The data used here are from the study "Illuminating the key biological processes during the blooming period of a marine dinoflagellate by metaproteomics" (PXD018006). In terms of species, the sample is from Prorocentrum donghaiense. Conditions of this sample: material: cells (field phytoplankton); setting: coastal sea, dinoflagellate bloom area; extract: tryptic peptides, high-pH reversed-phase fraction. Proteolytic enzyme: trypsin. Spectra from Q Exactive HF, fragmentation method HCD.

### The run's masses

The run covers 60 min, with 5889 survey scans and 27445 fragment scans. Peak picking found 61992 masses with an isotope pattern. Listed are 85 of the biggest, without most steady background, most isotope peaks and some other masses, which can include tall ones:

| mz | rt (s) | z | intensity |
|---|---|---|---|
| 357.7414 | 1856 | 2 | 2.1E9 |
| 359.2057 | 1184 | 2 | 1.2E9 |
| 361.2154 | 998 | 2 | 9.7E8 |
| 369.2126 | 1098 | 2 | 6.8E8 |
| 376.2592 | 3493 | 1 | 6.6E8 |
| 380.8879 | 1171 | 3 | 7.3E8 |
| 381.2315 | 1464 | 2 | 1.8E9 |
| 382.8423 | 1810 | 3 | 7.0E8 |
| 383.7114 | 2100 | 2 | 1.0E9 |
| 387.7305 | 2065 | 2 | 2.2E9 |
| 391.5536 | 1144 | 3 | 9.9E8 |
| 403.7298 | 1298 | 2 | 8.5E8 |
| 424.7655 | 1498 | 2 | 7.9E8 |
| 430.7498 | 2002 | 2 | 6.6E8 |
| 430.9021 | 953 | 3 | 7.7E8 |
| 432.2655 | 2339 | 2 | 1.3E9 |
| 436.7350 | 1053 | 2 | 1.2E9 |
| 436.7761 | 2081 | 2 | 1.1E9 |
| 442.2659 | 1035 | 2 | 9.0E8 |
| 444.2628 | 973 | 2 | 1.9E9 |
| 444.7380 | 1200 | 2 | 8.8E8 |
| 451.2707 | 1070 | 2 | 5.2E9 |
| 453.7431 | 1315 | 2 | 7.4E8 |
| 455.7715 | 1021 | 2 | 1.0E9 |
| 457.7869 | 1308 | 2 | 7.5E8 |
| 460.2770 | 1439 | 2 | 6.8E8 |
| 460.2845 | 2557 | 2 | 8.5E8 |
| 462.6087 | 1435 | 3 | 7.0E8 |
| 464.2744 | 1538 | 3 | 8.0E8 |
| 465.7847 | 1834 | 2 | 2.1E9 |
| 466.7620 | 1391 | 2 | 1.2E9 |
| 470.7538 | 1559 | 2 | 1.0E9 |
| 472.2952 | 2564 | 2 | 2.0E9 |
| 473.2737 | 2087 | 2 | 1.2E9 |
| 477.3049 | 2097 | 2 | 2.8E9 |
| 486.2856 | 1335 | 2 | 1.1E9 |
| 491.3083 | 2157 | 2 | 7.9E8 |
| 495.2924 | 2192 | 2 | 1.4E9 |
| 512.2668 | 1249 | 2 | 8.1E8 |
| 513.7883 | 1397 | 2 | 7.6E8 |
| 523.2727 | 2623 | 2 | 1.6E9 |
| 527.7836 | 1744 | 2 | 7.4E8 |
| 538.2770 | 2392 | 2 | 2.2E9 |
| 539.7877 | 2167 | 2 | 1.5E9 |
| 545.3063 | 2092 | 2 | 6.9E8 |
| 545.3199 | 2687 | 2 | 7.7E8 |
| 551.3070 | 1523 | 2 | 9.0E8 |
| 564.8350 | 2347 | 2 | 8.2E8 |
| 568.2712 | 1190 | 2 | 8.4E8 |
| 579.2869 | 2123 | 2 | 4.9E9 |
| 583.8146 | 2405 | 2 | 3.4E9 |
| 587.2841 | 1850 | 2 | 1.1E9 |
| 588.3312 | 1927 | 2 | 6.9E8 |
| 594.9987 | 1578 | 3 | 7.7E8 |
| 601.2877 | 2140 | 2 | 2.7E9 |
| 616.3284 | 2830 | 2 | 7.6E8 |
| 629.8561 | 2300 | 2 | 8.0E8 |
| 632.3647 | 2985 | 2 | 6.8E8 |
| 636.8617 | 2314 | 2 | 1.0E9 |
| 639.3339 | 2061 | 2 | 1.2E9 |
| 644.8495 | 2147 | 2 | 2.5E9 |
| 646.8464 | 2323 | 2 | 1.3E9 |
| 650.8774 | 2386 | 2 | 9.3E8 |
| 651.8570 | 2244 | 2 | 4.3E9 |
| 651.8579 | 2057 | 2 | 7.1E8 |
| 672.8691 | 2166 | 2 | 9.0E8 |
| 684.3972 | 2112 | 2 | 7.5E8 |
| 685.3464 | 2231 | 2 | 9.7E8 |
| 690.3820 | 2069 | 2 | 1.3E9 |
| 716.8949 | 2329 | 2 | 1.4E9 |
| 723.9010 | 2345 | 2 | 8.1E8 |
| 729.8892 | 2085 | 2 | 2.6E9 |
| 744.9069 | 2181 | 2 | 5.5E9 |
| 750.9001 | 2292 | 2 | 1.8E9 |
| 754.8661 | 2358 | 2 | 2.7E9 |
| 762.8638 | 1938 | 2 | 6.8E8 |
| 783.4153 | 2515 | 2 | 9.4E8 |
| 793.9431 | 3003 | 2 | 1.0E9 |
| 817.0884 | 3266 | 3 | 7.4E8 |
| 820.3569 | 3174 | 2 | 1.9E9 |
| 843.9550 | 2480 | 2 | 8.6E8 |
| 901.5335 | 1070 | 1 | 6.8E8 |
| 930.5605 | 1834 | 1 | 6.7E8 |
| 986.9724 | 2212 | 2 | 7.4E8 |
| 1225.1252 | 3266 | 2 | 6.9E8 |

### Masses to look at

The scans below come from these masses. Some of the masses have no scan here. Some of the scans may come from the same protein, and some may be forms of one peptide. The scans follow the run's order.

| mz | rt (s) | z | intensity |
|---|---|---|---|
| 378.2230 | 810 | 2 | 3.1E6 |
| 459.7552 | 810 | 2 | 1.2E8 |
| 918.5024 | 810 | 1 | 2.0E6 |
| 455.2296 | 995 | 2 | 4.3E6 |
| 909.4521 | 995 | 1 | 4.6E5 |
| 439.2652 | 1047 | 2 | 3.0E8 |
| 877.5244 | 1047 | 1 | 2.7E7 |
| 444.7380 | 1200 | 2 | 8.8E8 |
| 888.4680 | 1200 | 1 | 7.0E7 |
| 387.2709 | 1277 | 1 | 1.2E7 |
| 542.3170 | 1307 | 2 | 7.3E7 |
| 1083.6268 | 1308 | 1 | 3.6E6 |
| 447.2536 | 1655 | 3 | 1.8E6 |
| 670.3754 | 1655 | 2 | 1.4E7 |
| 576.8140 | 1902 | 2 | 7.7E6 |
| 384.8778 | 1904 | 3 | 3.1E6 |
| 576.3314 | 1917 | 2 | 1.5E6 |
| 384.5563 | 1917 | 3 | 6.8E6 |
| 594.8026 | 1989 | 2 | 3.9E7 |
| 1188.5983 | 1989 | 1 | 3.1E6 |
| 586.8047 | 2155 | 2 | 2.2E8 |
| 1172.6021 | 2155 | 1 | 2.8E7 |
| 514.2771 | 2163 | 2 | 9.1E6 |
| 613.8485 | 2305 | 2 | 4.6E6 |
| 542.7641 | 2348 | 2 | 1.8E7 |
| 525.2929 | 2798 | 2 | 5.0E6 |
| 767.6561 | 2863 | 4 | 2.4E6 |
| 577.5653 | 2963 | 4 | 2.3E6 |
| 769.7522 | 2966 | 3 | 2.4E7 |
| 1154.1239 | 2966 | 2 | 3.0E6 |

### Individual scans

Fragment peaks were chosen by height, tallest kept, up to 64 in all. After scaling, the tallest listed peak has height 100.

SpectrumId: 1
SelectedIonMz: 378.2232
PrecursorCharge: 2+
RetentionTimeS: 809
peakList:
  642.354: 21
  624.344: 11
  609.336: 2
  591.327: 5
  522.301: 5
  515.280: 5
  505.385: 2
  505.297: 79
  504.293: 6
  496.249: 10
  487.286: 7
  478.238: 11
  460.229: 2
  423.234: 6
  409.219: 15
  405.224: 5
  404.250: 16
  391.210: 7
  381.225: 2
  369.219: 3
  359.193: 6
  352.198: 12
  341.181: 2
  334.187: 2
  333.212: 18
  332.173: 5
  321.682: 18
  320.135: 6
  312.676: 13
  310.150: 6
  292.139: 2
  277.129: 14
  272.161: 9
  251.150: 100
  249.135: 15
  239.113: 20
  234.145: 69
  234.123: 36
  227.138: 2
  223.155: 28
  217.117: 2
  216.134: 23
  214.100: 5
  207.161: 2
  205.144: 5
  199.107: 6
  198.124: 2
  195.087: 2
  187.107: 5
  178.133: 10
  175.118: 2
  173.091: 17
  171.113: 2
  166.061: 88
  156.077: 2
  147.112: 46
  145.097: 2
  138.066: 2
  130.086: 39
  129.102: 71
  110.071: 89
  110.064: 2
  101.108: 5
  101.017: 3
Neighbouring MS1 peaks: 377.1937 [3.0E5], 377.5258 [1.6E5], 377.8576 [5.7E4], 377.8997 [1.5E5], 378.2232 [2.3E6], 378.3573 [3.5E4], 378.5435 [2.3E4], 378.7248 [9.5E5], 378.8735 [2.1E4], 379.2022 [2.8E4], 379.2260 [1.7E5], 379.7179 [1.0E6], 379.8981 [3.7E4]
Peptide: IHTAVSK (0.99)
From: Large ribosomal subunit protein uL4 C-terminal domain-containing protein (PCOR1329_LOCUS18157, A0ABN9R6W0, Prorocentrum cordatum)
Labelled peaks: y1 147.11, y2 234.15, y3 333.21, y4 404.25, y5 505.30, y6 642.35, y6++ 321.68, b2 251.15, b3 352.20, b4 423.23, b5 522.30, b6 609.34, y1-H2O 129.10, y1-NH3 130.09, y2-H2O 216.13, y2-NH3 217.12, y5-H2O 487.29, y6-H2O 624.34, y6-H2O++ 312.68, b3-H2O 334.19, b4-H2O 405.22, b5-H2O 504.29, b6-H2O 591.33, a2 223.16, precursor-H2O++ 369.22, int TA-CO 145.10, int AV 171.11, int TA 173.09, int VS 187.11, int HT 239.11, int TAV 272.16, int HTA-H2O 292.14, int HTA 310.15, int TAVS 359.19, int HTAV 409.22, imm K 101.11, imm H 110.07

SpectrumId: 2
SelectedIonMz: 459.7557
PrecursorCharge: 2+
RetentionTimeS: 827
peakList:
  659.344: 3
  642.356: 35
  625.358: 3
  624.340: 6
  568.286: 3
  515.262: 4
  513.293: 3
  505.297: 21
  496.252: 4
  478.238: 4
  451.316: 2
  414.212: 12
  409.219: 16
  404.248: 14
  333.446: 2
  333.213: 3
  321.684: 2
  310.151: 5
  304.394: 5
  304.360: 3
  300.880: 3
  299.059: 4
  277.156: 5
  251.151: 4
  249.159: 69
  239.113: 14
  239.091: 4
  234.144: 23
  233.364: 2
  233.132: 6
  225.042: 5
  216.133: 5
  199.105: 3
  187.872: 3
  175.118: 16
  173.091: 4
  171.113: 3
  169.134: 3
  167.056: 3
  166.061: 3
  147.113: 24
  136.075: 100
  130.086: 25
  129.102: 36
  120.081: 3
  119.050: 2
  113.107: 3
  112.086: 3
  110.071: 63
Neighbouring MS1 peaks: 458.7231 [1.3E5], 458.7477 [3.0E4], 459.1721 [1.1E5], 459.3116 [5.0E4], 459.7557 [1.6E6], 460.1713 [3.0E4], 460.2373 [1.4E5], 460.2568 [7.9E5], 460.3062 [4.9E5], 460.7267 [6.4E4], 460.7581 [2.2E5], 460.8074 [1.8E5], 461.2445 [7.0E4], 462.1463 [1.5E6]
Compared with scan 1, this peptide measures about 163.06 Da heavier. The two peak together, so the shorter may have broken off the longer in the ion source. Shared peaks include that scan's y1, y2, y3, y4, y5, y6 and y6++. Shifted by that mass: scan 1's b2 to 414.21 (b3 here), b3 to 515.26 (b4 here).
Peptide: YIHTAVSK (0.99)
From: Large ribosomal subunit protein uL4 C-terminal domain-containing protein (PCOR1329_LOCUS18157, A0ABN9R6W0, Prorocentrum cordatum)
Labelled peaks: y1 147.11, y2 234.14, y3 333.21, y4 404.25, y5 505.30, y6 642.36, y6++ 321.68, b2 277.16, b3 414.21, b4 515.26, y1-H2O 129.10, y1-NH3 130.09, y2-H2O 216.13, y6-H2O 624.34, b5-H2O 568.29, a2 249.16, int AV 171.11, int TA 173.09, int HT 239.11, int IH 251.15, int HTA 310.15, int HTAV 409.22, imm H 110.07, imm Y 136.08

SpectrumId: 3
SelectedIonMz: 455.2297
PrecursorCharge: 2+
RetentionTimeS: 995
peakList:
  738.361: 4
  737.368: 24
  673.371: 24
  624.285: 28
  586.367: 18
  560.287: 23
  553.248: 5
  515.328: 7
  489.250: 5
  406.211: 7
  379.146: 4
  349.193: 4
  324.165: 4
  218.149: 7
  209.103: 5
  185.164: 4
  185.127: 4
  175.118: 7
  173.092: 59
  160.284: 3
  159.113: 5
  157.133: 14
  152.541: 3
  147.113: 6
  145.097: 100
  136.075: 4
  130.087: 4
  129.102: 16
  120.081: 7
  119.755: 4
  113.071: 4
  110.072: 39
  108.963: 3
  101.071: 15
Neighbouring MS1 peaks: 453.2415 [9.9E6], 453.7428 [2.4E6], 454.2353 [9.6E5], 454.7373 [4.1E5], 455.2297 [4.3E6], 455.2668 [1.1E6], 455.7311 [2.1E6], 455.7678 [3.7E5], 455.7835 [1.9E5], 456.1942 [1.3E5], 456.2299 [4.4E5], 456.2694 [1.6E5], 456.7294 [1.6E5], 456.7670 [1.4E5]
Peptide: TAIAM[+15.9949]GMAK (0.99)
From: RuvB-like helicase (PCOR1329_LOCUS27677, A0ABN9S9B1, Prorocentrum cordatum)
Labelled peaks: y1 147.11, y2 218.15, y3 349.19, y4 406.21, y5 553.25, y6 624.29, y7 737.37, b2 173.09, y1-H2O 129.10, y1-NH3 130.09, y5-CH4SO 489.25, y6-CH4SO 560.29, y7-CH4SO 673.37, a2 145.10, int AI-CO 157.13, int AI 185.13

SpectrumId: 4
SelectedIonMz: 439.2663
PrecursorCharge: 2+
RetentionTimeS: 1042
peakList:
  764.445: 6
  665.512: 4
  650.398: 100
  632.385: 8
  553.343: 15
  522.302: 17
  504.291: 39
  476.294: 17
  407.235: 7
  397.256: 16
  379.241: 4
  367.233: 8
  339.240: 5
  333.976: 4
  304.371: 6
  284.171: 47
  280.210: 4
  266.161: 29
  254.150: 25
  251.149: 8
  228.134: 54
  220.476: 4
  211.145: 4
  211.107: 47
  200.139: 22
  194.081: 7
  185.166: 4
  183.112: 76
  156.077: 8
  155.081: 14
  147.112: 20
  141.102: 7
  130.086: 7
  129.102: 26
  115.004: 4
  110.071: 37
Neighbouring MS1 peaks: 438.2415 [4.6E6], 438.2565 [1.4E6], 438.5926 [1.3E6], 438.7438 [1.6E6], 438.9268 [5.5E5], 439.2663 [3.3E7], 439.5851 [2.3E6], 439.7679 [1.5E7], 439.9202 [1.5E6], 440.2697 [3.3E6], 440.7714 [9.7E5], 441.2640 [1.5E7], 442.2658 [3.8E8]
Peptide: LNPGVLHK (0.95)
From: Large ribosomal subunit protein uL4 C-terminal domain-containing protein (PCOR1329_LOCUS18157, A0ABN9R6W0, Prorocentrum cordatum)
Labelled peaks: y1 147.11, y2 284.17, y3 397.26, y5 553.34, y6 650.40, y7 764.45, b2 228.13, y1-H2O 129.10, y1-NH3 130.09, y2-H2O 266.16, b2-NH3 211.11, a2 200.14, int PG 155.08, int LH 251.15, int PGV 254.15, int PGVL 367.23, int PGVLH 504.29, imm H 110.07

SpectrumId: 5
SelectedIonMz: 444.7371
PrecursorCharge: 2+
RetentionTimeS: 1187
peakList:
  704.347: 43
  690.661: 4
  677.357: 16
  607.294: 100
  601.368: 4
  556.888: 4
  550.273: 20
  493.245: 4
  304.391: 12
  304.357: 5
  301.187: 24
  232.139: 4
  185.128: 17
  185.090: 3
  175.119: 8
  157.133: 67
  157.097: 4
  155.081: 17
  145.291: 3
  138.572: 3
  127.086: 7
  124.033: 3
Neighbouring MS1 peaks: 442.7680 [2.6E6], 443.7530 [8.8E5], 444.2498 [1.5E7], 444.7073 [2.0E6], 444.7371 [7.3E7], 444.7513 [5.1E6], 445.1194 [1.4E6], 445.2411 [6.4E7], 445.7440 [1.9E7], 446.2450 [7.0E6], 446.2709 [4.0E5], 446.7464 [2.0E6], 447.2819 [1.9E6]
Peptide: LAPGGNFGR (0.99)
From: Large ribosomal subunit protein uL4 C-terminal domain-containing protein (PCOR1329_LOCUS18157, A0ABN9R6W0, Prorocentrum cordatum)
Labelled peaks: y1 175.12, y2 232.14, y5 550.27, y6 607.29, y7 704.35, b2 185.13, a2 157.13, int PG-CO 127.09, int PG 155.08

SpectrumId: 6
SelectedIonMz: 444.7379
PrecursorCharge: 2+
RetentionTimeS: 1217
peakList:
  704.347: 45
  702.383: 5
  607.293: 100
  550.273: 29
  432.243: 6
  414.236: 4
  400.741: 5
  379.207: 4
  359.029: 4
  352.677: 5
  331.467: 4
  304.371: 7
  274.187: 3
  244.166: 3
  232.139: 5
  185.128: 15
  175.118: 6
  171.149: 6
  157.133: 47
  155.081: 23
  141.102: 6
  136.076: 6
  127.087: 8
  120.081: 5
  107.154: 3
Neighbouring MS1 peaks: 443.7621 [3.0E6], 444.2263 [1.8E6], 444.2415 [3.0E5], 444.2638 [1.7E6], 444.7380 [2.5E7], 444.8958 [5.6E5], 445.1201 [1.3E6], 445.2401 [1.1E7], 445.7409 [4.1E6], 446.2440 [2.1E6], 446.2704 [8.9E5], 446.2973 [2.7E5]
The same precursor as scan 5. The peaks in common include scan 5's b2, y1, y2, y5, y6 and y7.
Peptide: LAPGGNFGR (0.99)
From: Large ribosomal subunit protein uL4 C-terminal domain-containing protein (PCOR1329_LOCUS18157, A0ABN9R6W0, Prorocentrum cordatum)
Labelled peaks: y1 175.12, y2 232.14, y3 379.21, y5 550.27, y6 607.29, y7 704.35, y7++ 352.68, b2 185.13, a2 157.13, int PG-CO 127.09, int PG 155.08, imm F 120.08

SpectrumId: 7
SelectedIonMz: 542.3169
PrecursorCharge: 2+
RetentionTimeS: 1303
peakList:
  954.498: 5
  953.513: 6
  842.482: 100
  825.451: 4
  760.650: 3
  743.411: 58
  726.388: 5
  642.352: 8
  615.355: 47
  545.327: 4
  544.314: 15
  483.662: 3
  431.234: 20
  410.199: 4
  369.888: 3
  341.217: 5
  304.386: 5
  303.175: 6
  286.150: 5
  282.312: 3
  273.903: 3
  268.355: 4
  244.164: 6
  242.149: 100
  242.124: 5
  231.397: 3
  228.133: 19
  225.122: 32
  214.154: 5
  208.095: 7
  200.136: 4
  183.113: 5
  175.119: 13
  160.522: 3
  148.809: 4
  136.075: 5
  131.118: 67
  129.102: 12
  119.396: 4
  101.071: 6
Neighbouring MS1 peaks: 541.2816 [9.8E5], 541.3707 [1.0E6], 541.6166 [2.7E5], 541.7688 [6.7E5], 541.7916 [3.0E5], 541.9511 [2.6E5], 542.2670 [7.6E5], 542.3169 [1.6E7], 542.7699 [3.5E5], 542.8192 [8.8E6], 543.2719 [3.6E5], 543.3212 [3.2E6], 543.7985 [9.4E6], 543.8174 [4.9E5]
Peptide: LQVQALQQR (0.99)
From: Uncharacterized protein (PCOR1329_LOCUS14695, A0ABN9QT67, Prorocentrum cordatum)
Labelled peaks: y1 175.12, y2 303.18, y3 431.23, y4 544.31, y5 615.36, y6 743.41, y7 842.48, b2 242.15, b3 341.22, y2-NH3 286.15, y6-NH3 726.39, y7-NH3 825.45, y8-NH3 953.51, b2-NH3 225.12, a2 214.15, int QV 228.13, imm Q 101.07

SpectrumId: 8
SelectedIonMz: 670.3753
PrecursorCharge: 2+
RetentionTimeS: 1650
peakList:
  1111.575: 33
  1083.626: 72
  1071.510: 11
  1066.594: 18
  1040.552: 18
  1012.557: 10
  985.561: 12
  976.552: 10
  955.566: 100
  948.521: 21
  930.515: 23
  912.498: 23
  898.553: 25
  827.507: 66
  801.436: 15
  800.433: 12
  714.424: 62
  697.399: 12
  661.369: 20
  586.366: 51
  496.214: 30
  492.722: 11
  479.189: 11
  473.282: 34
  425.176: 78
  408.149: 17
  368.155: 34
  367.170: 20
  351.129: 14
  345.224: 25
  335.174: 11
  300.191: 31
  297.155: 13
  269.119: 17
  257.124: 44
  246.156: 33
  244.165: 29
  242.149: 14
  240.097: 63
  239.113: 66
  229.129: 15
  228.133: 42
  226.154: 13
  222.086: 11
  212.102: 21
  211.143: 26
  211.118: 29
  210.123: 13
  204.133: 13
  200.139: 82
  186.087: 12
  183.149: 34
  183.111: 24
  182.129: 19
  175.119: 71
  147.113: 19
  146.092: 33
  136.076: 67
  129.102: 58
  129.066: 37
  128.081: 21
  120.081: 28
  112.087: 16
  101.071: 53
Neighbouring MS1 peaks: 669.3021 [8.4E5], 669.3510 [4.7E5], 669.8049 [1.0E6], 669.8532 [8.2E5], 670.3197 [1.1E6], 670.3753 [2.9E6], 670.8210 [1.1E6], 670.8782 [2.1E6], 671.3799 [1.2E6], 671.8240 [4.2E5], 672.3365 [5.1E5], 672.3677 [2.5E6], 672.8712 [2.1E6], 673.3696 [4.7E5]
Peptide: QQQGALQLQVAR (0.99)
From: Calmodulin (PCOR1329_LOCUS63004, A0ABN9W0V3, Prorocentrum cordatum)
Labelled peaks: y1 175.12, y2 246.16, y3 345.22, y4 473.28, y5 586.37, y6 714.42, y7 827.51, y8 898.55, y9 955.57, y10 1083.63, b2 257.12, y6-NH3 697.40, y10-NH3 1066.59, b2-H2O 239.11, b2-NH3 240.10, b3-H2O 367.17, b3-NH3 368.16, b4-NH3 425.18, b5-NH3 496.21, a1 101.07, a2 229.13, precursor-H2O++ 661.37, int GA 129.07, int QG 186.09, int QV-CO 200.14, int QV 228.13, int LQ 242.15, imm R-NH3 112.09

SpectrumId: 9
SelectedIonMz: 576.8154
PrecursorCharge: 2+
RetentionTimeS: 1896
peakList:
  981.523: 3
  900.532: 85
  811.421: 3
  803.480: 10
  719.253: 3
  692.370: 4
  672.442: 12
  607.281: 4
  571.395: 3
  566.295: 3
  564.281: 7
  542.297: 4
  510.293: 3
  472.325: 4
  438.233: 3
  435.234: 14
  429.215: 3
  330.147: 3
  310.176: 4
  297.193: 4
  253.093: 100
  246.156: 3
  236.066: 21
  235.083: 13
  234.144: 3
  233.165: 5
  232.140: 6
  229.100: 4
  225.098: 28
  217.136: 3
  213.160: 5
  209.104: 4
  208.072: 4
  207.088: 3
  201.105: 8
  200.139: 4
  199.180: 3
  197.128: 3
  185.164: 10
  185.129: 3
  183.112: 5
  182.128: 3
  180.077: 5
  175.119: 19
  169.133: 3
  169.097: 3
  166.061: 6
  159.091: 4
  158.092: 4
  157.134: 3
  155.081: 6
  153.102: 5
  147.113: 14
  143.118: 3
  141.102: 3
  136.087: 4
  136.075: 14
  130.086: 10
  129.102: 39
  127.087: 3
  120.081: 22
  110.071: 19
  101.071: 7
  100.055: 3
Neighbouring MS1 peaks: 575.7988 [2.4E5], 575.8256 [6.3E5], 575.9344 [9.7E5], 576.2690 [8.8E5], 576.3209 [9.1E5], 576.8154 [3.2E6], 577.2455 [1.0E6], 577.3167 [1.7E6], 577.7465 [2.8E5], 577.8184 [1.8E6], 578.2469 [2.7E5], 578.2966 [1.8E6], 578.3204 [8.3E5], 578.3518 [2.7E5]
Peptide: DHPMTVLLAR (0.99)
From: Uncharacterized protein (PCOR1329_LOCUS34522, A0ABN9T0Z2, Prorocentrum cordatum)
Labelled peaks: y1 175.12, y2 246.16, y4 472.33, y5 571.40, y6 672.44, y7 803.48, y8 900.53, b2 253.09, y1-NH3 158.09, y9-H2O++ 510.29, b2-H2O 235.08, a2 225.10, int LA-CO 157.13, int LA 185.13, int VL-CO 185.16, int PM-CO 201.11, int VL 213.16, int PM 229.10, int PMT 330.15, int PMTV 429.22, int PMTVL 542.30, imm H 110.07

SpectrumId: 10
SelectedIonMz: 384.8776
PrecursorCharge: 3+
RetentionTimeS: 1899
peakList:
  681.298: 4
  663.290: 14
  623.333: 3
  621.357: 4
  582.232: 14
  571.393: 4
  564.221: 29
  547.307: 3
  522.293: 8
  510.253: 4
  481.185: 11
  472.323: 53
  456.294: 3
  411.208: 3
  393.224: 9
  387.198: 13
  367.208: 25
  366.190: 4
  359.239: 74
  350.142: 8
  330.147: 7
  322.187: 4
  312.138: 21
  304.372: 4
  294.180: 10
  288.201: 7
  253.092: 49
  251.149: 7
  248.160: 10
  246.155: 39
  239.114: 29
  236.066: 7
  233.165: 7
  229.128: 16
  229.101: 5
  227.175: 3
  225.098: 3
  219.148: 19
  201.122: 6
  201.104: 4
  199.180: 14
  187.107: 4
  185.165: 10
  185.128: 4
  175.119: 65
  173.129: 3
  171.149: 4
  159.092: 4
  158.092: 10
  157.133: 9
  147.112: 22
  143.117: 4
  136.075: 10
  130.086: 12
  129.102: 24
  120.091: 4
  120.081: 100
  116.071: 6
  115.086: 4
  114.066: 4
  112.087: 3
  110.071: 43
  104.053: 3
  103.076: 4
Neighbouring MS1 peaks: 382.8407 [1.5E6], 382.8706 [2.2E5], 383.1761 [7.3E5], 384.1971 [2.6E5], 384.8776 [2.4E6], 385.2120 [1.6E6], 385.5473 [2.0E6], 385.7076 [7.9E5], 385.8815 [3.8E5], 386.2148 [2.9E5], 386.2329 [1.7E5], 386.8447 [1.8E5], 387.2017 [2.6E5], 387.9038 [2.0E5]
The same neutral mass as scan 9, at another charge and at about the same time. Shared peaks include scan 9's b2, y1, y2, y4 and y5.
Peptide: DHPMTVLLAR (0.99)
From: Uncharacterized protein (PCOR1329_LOCUS34522, A0ABN9T0Z2, Prorocentrum cordatum)
Labelled peaks: y1 175.12, y2 246.16, y3 359.24, y4 472.32, y5 571.39, b2 253.09, b3 350.14, b4 481.19, b5 582.23, b6 681.30, y1-NH3 158.09, y2-NH3 229.13, b5-H2O 564.22, b6-H2O 663.29, a2 225.10, int LA-CO 157.13, int TV-CO 173.13, int LA 185.13, int LL-CO 199.18, int PM-CO 201.10, int TV 201.12, int LL 227.18, int PM 229.10, int PMT-H2O 312.14, int PMT 330.15, imm M 104.05, imm H 110.07, imm R-NH3 112.09

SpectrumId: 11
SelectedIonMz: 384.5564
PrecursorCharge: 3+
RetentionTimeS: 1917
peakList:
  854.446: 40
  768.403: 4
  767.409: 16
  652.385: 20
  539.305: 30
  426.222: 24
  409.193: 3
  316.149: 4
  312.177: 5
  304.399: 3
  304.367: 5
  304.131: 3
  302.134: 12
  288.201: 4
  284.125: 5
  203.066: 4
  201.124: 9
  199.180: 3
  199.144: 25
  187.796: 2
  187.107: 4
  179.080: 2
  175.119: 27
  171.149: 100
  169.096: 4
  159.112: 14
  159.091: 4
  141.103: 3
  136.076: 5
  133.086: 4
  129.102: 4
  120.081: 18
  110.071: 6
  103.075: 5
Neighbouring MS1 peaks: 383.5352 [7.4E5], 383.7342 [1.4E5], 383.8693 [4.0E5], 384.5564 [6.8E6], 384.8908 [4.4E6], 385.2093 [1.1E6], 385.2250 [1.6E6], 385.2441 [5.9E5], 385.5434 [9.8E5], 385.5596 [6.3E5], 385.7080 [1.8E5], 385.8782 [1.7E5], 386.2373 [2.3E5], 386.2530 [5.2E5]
Peptide: VVVSDLLNHR (0.99)
From: E3 ubiquitin-protein ligase TRIM71 (PCOR1329_LOCUS18846, A0ABN9RBN9, Prorocentrum cordatum)
Labelled peaks: y1 175.12, y2 312.18, y3 426.22, y4 539.31, y5 652.39, y6 767.41, y7 854.45, b2 199.14, y3-NH3 409.19, a2 171.15, int VS-CO 159.11, int VS-H2O 169.10, int VS 187.11, int SD 203.07, int VSD-H2O 284.13, int VSD 302.13, int SDL 316.15, imm H 110.07

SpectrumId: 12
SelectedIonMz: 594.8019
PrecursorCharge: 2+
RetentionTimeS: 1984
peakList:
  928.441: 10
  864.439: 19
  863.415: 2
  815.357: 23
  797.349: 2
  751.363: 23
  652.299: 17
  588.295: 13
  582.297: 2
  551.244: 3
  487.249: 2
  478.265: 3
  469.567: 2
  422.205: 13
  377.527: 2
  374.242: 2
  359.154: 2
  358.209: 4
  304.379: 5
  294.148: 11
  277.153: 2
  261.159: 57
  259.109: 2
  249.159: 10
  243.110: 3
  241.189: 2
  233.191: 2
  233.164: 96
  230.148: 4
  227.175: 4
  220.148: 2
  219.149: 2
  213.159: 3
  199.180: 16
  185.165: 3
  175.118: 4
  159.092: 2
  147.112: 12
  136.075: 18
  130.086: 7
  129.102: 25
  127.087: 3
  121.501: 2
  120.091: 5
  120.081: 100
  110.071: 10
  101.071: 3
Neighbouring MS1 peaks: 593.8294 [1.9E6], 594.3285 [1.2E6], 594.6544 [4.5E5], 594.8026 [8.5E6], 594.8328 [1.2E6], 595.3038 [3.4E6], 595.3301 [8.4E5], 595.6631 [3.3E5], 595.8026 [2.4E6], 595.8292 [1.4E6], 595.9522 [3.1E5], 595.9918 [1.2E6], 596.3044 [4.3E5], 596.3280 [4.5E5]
Peptide: FLIYTEGAM[+15.9949]K (0.99)
From: a variant or close relative of Large ribosomal subunit protein uL4 C-terminal domain-containing protein (PCOR1329_LOCUS18157, A0ABN9R6W0, Prorocentrum cordatum)
Labelled peaks: y1 147.11, y2 294.15, y4 422.21, y5 551.24, y6 652.30, y7 815.36, y8 928.44, b2 261.16, b3 374.24, y1-H2O 129.10, y1-NH3 130.09, y2-CH4SO 230.15, y4-CH4SO 358.21, y5-CH4SO 487.25, y6-CH4SO 588.30, y7-CH4SO 751.36, y7-H2O 797.35, y8-CH4SO 864.44, a2 233.16, int LI-CO 199.18, int LI 227.18, int IY-CO 249.16, int IY 277.15, int TEGA 359.15, imm F 120.08, imm Y 136.08

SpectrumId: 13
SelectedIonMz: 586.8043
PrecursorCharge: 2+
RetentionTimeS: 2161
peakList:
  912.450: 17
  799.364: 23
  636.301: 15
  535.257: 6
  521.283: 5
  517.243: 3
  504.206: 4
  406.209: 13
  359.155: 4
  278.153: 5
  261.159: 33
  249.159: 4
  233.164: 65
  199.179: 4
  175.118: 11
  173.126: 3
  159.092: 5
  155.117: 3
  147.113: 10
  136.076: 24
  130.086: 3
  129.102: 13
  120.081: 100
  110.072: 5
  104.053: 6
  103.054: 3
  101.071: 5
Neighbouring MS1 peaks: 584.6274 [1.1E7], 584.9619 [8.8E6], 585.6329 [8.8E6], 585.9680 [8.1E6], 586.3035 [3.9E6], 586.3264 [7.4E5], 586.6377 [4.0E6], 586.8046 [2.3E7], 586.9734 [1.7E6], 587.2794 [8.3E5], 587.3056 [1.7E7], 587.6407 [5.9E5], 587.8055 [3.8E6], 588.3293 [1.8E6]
Compared with scan 12, the neutral mass is about 16.00 Da lighter. Shared peaks include scan 12's b2 and y1. Moved by the same mass: scan 12's y2 to 278.15, y4 to 406.21, y5 to 535.26, y6 to 636.30, y7 to 799.36.
Peptide: FLIYTEGAMK (0.99)
From: a variant or close relative of Large ribosomal subunit protein uL4 C-terminal domain-containing protein (PCOR1329_LOCUS18157, A0ABN9R6W0, Prorocentrum cordatum)
Labelled peaks: y1 147.11, y2 278.15, y4 406.21, y5 535.26, y6 636.30, y7 799.36, y8 912.45, b2 261.16, y1-H2O 129.10, y1-NH3 130.09, y5-H2O 517.24, a2 233.16, int TEGA 359.16, imm M 104.05, imm F 120.08, imm Y 136.08

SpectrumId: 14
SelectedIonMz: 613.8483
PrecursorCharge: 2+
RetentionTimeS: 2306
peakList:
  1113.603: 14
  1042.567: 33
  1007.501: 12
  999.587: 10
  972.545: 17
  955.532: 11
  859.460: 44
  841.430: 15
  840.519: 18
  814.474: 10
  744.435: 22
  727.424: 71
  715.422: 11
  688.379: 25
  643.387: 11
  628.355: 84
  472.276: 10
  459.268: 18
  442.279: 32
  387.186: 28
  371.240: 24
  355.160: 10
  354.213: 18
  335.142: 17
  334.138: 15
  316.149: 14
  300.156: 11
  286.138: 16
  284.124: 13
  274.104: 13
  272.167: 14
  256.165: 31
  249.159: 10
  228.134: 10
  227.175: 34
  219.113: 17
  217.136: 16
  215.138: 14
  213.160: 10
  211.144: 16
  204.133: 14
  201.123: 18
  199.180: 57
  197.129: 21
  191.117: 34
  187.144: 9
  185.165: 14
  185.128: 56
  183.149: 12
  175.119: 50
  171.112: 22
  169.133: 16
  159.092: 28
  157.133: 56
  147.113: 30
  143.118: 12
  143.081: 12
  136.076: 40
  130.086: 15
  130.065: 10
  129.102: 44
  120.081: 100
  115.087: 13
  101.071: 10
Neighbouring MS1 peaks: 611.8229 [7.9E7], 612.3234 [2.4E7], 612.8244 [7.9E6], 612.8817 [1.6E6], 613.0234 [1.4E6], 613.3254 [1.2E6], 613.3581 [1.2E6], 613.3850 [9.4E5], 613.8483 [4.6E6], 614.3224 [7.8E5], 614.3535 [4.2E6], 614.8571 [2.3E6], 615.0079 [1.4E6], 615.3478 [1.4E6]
Peptide: LASDIVWAPVR (0.99)
From: Peptidase A1 domain-containing protein (PCOR1329_LOCUS55500, A0ABN9V7U3, Prorocentrum cordatum)
Labelled peaks: y1 175.12, y3 371.24, y4 442.28, y5 628.36, y6 727.42, y8 955.53, y9 1042.57, y10 1113.60, b2 185.13, b4 387.19, y3-NH3 354.21, a2 157.13, int ASD 274.10, int SDI 316.15, imm W 159.09

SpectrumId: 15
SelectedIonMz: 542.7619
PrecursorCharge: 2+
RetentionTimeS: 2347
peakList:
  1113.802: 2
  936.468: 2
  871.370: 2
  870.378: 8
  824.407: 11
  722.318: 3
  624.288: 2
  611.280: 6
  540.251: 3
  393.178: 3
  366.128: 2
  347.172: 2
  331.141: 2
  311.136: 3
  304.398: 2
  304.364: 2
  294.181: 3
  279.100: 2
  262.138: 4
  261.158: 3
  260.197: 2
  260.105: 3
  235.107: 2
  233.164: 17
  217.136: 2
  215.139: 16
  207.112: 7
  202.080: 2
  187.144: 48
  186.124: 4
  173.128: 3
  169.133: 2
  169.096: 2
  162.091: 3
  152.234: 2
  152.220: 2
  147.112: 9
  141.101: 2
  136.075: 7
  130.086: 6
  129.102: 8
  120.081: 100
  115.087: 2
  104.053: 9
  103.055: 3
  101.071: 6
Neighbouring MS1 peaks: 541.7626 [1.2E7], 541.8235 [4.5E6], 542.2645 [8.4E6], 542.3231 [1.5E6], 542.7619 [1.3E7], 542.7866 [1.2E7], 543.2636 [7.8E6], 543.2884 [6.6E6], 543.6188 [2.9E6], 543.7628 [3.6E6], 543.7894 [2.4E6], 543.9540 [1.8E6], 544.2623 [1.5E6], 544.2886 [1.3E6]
Peptide: TLMQAFMDK (0.99)
From: Large ribosomal subunit protein uL4 C-terminal domain-containing protein (PCOR1329_LOCUS18157, A0ABN9R6W0, Prorocentrum cordatum)
Labelled peaks: y1 147.11, y2 262.14, y3 393.18, y4 540.25, y5 611.28, y7 870.38, b2 215.14, y1-H2O 129.10, y1-NH3 130.09, y6-NH3 722.32, a2 187.14, int MQ 260.11, int MQA 331.14, int QAF 347.17, imm Q 101.07, imm M 104.05, imm F 120.08

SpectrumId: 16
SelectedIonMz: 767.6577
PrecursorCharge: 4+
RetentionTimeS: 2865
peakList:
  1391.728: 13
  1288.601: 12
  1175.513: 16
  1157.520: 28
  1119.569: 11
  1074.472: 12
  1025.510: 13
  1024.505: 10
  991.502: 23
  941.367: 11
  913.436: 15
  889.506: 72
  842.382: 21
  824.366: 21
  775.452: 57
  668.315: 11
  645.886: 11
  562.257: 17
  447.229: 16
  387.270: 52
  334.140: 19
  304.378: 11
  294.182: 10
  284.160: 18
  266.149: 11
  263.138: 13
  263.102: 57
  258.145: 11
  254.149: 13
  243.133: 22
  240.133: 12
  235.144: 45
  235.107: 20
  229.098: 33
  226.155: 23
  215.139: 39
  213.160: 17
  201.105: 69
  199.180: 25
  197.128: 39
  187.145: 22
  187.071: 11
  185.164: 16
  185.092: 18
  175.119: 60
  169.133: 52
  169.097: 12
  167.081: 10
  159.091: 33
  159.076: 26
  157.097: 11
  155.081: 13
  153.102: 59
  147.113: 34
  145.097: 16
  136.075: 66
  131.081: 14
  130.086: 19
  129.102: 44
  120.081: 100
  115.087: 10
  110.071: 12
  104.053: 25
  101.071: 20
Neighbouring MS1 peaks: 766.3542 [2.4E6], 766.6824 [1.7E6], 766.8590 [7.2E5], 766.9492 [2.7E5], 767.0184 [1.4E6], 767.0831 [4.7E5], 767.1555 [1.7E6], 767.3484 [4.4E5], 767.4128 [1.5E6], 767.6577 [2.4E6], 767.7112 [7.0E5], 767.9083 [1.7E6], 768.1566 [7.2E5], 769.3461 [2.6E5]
Peptide: FDAPAEKEDATIPMP[+15.9949]AVLTSPLRPDLVR via the M+2 peak (0.30); FDAPAEKEDATIPMPAVLTSPLRP[+15.9949]DLVR via the M+2 peak (0.30); FDAPAEKEDATIPMPAVLTSP[+15.9949]LRPDLVR via the M+2 peak (0.30); something else (0.10)
From: Large ribosomal subunit protein uL4 C-terminal domain-containing protein (PCOR1329_LOCUS18157, A0ABN9R6W0, Prorocentrum cordatum)
Labelled peaks for the first candidate: y1 175.12, y3 387.27, y14++ 775.45, y16++ 889.51, b2 263.10, b3 334.14, b10 1074.47, b11 1175.51, b12 1288.60, b16-NH3++ 842.38, a2 235.11, int APA 240.13, int P[+15.9949]AV 284.16, imm M 104.05, imm F 120.08

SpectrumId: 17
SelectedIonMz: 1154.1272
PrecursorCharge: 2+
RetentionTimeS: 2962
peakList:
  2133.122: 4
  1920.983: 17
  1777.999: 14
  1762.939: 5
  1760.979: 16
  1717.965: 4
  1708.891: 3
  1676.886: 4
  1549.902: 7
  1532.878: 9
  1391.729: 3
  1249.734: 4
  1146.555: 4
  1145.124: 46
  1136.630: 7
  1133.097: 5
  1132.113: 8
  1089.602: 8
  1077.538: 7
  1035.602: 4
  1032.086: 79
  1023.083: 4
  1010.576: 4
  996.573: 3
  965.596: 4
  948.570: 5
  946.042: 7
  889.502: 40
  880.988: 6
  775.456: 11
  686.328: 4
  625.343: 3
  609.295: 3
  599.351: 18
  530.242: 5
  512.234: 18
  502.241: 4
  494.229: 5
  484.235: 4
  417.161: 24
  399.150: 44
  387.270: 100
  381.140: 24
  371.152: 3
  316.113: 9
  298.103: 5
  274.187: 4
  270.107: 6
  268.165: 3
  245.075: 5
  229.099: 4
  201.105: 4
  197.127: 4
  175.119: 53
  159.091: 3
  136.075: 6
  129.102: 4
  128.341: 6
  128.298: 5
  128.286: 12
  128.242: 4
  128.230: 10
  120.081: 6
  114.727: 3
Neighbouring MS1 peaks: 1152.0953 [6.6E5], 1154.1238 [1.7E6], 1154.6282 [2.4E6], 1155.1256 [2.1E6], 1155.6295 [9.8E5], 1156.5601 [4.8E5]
Peptide: EDATIPMP[+15.9949]AVLTSPLRPDLVR (0.90); EDATIPM[+15.9949]PAVLTSPLRPDLVR (0.05)
From: Large ribosomal subunit protein uL4 C-terminal domain-containing protein (PCOR1329_LOCUS18157, A0ABN9R6W0, Prorocentrum cordatum)
Labelled peaks for the first candidate: y1 175.12, y2 274.19, y3 387.27, y5 599.35, y8 965.60, y14 1549.90, y14++ 775.46, y16 1778.00, y16++ 889.50, y17++ 946.04, y18++ 996.57, y19++ 1032.09, y20++ 1089.60, b2 245.08, b3 316.11, b4 417.16, b5 530.24, b16 1708.89, b18 1920.98, b20 2133.12, y8-NH3 948.57, y9-NH3 1035.60, y11-NH3 1249.73, y14-NH3 1532.88, y16-NH3 1760.98, y16-NH3++ 880.99, y19-H2O++ 1023.08, b3-H2O 298.10, b4-H2O 399.15, b5-H2O 512.23, precursor-H2O++ 1145.12, int PM-CO 201.11, int PM 229.10

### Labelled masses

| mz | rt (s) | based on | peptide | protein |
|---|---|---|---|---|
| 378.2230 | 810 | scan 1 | IHTAVSK | Large ribosomal subunit protein uL4 C-terminal domain-containing protein (A0ABN9R6W0) |
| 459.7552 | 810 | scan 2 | YIHTAVSK | Large ribosomal subunit protein uL4 C-terminal domain-containing protein (A0ABN9R6W0) |
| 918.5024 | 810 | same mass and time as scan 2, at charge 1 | YIHTAVSK | Large ribosomal subunit protein uL4 C-terminal domain-containing protein (A0ABN9R6W0) |
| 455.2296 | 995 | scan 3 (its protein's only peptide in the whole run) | TAIAM[+15.9949]GMAK | RuvB-like helicase (A0ABN9S9B1) (rests on one peptide) |
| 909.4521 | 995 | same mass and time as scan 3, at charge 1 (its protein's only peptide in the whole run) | TAIAM[+15.9949]GMAK | RuvB-like helicase (A0ABN9S9B1) (rests on one peptide) |
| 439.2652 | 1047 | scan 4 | LNPGVLHK | Large ribosomal subunit protein uL4 C-terminal domain-containing protein (A0ABN9R6W0) |
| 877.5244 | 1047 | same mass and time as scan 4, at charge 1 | LNPGVLHK | Large ribosomal subunit protein uL4 C-terminal domain-containing protein (A0ABN9R6W0) |
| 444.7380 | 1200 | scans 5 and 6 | LAPGGNFGR | Large ribosomal subunit protein uL4 C-terminal domain-containing protein (A0ABN9R6W0) |
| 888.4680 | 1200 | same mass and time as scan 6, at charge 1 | LAPGGNFGR | Large ribosomal subunit protein uL4 C-terminal domain-containing protein (A0ABN9R6W0) |
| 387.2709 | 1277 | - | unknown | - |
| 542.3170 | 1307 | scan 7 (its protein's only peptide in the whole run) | LQVQALQQR | Uncharacterized protein (A0ABN9QT67) (rests on one peptide) |
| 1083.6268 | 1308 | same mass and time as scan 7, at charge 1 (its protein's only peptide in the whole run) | LQVQALQQR | Uncharacterized protein (A0ABN9QT67) (rests on one peptide) |
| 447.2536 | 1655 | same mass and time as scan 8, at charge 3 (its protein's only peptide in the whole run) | QQQGALQLQVAR | Calmodulin (A0ABN9W0V3) (rests on one peptide) |
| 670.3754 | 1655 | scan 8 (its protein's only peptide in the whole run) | QQQGALQLQVAR | Calmodulin (A0ABN9W0V3) (rests on one peptide) |
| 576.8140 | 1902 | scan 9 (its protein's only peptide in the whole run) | DHPMTVLLAR | Uncharacterized protein (A0ABN9T0Z2) (rests on one peptide) |
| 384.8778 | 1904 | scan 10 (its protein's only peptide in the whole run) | DHPMTVLLAR | Uncharacterized protein (A0ABN9T0Z2) (rests on one peptide) |
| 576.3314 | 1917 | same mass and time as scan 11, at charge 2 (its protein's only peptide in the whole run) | VVVSDLLNHR | E3 ubiquitin-protein ligase TRIM71 (A0ABN9RBN9) (rests on one peptide) |
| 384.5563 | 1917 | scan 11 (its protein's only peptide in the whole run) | VVVSDLLNHR | E3 ubiquitin-protein ligase TRIM71 (A0ABN9RBN9) (rests on one peptide) |
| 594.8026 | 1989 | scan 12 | FLIYTEGAM[+15.9949]K | a variant or close relative of Large ribosomal subunit protein uL4 C-terminal domain-containing protein (A0ABN9R6W0) |
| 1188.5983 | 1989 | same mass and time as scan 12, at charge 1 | FLIYTEGAM[+15.9949]K | a variant or close relative of Large ribosomal subunit protein uL4 C-terminal domain-containing protein (A0ABN9R6W0) |
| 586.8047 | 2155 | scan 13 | FLIYTEGAMK | a variant or close relative of Large ribosomal subunit protein uL4 C-terminal domain-containing protein (A0ABN9R6W0) |
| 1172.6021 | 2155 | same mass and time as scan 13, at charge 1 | FLIYTEGAMK | a variant or close relative of Large ribosomal subunit protein uL4 C-terminal domain-containing protein (A0ABN9R6W0) |
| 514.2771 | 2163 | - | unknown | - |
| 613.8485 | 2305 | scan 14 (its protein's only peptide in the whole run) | LASDIVWAPVR | Peptidase A1 domain-containing protein (A0ABN9V7U3) (rests on one peptide) |
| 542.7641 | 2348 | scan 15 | TLMQAFMDK | Large ribosomal subunit protein uL4 C-terminal domain-containing protein (A0ABN9R6W0) |
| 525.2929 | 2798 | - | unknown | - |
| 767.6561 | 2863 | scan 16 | FDAPAEKEDATIPMP[+15.9949]AVLTSPLRPDLVR via the M+2 peak (site uncertain) | Large ribosomal subunit protein uL4 C-terminal domain-containing protein (A0ABN9R6W0) |
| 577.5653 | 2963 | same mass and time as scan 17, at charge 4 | EDATIPMP[+15.9949]AVLTSPLRPDLVR (site uncertain) | Large ribosomal subunit protein uL4 C-terminal domain-containing protein (A0ABN9R6W0) |
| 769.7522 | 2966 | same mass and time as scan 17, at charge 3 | EDATIPMP[+15.9949]AVLTSPLRPDLVR (site uncertain) | Large ribosomal subunit protein uL4 C-terminal domain-containing protein (A0ABN9R6W0) |
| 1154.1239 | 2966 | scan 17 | EDATIPMP[+15.9949]AVLTSPLRPDLVR (site uncertain) | Large ribosomal subunit protein uL4 C-terminal domain-containing protein (A0ABN9R6W0) |

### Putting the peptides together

- Scans 1, 2, 4, 5, 6, 12, 13, 15, 16 and 17: 8 peptides of Large ribosomal subunit protein uL4 C-terminal domain-containing protein (PCOR1329_LOCUS18157, A0ABN9R6W0, Prorocentrum cordatum) or of its close relatives.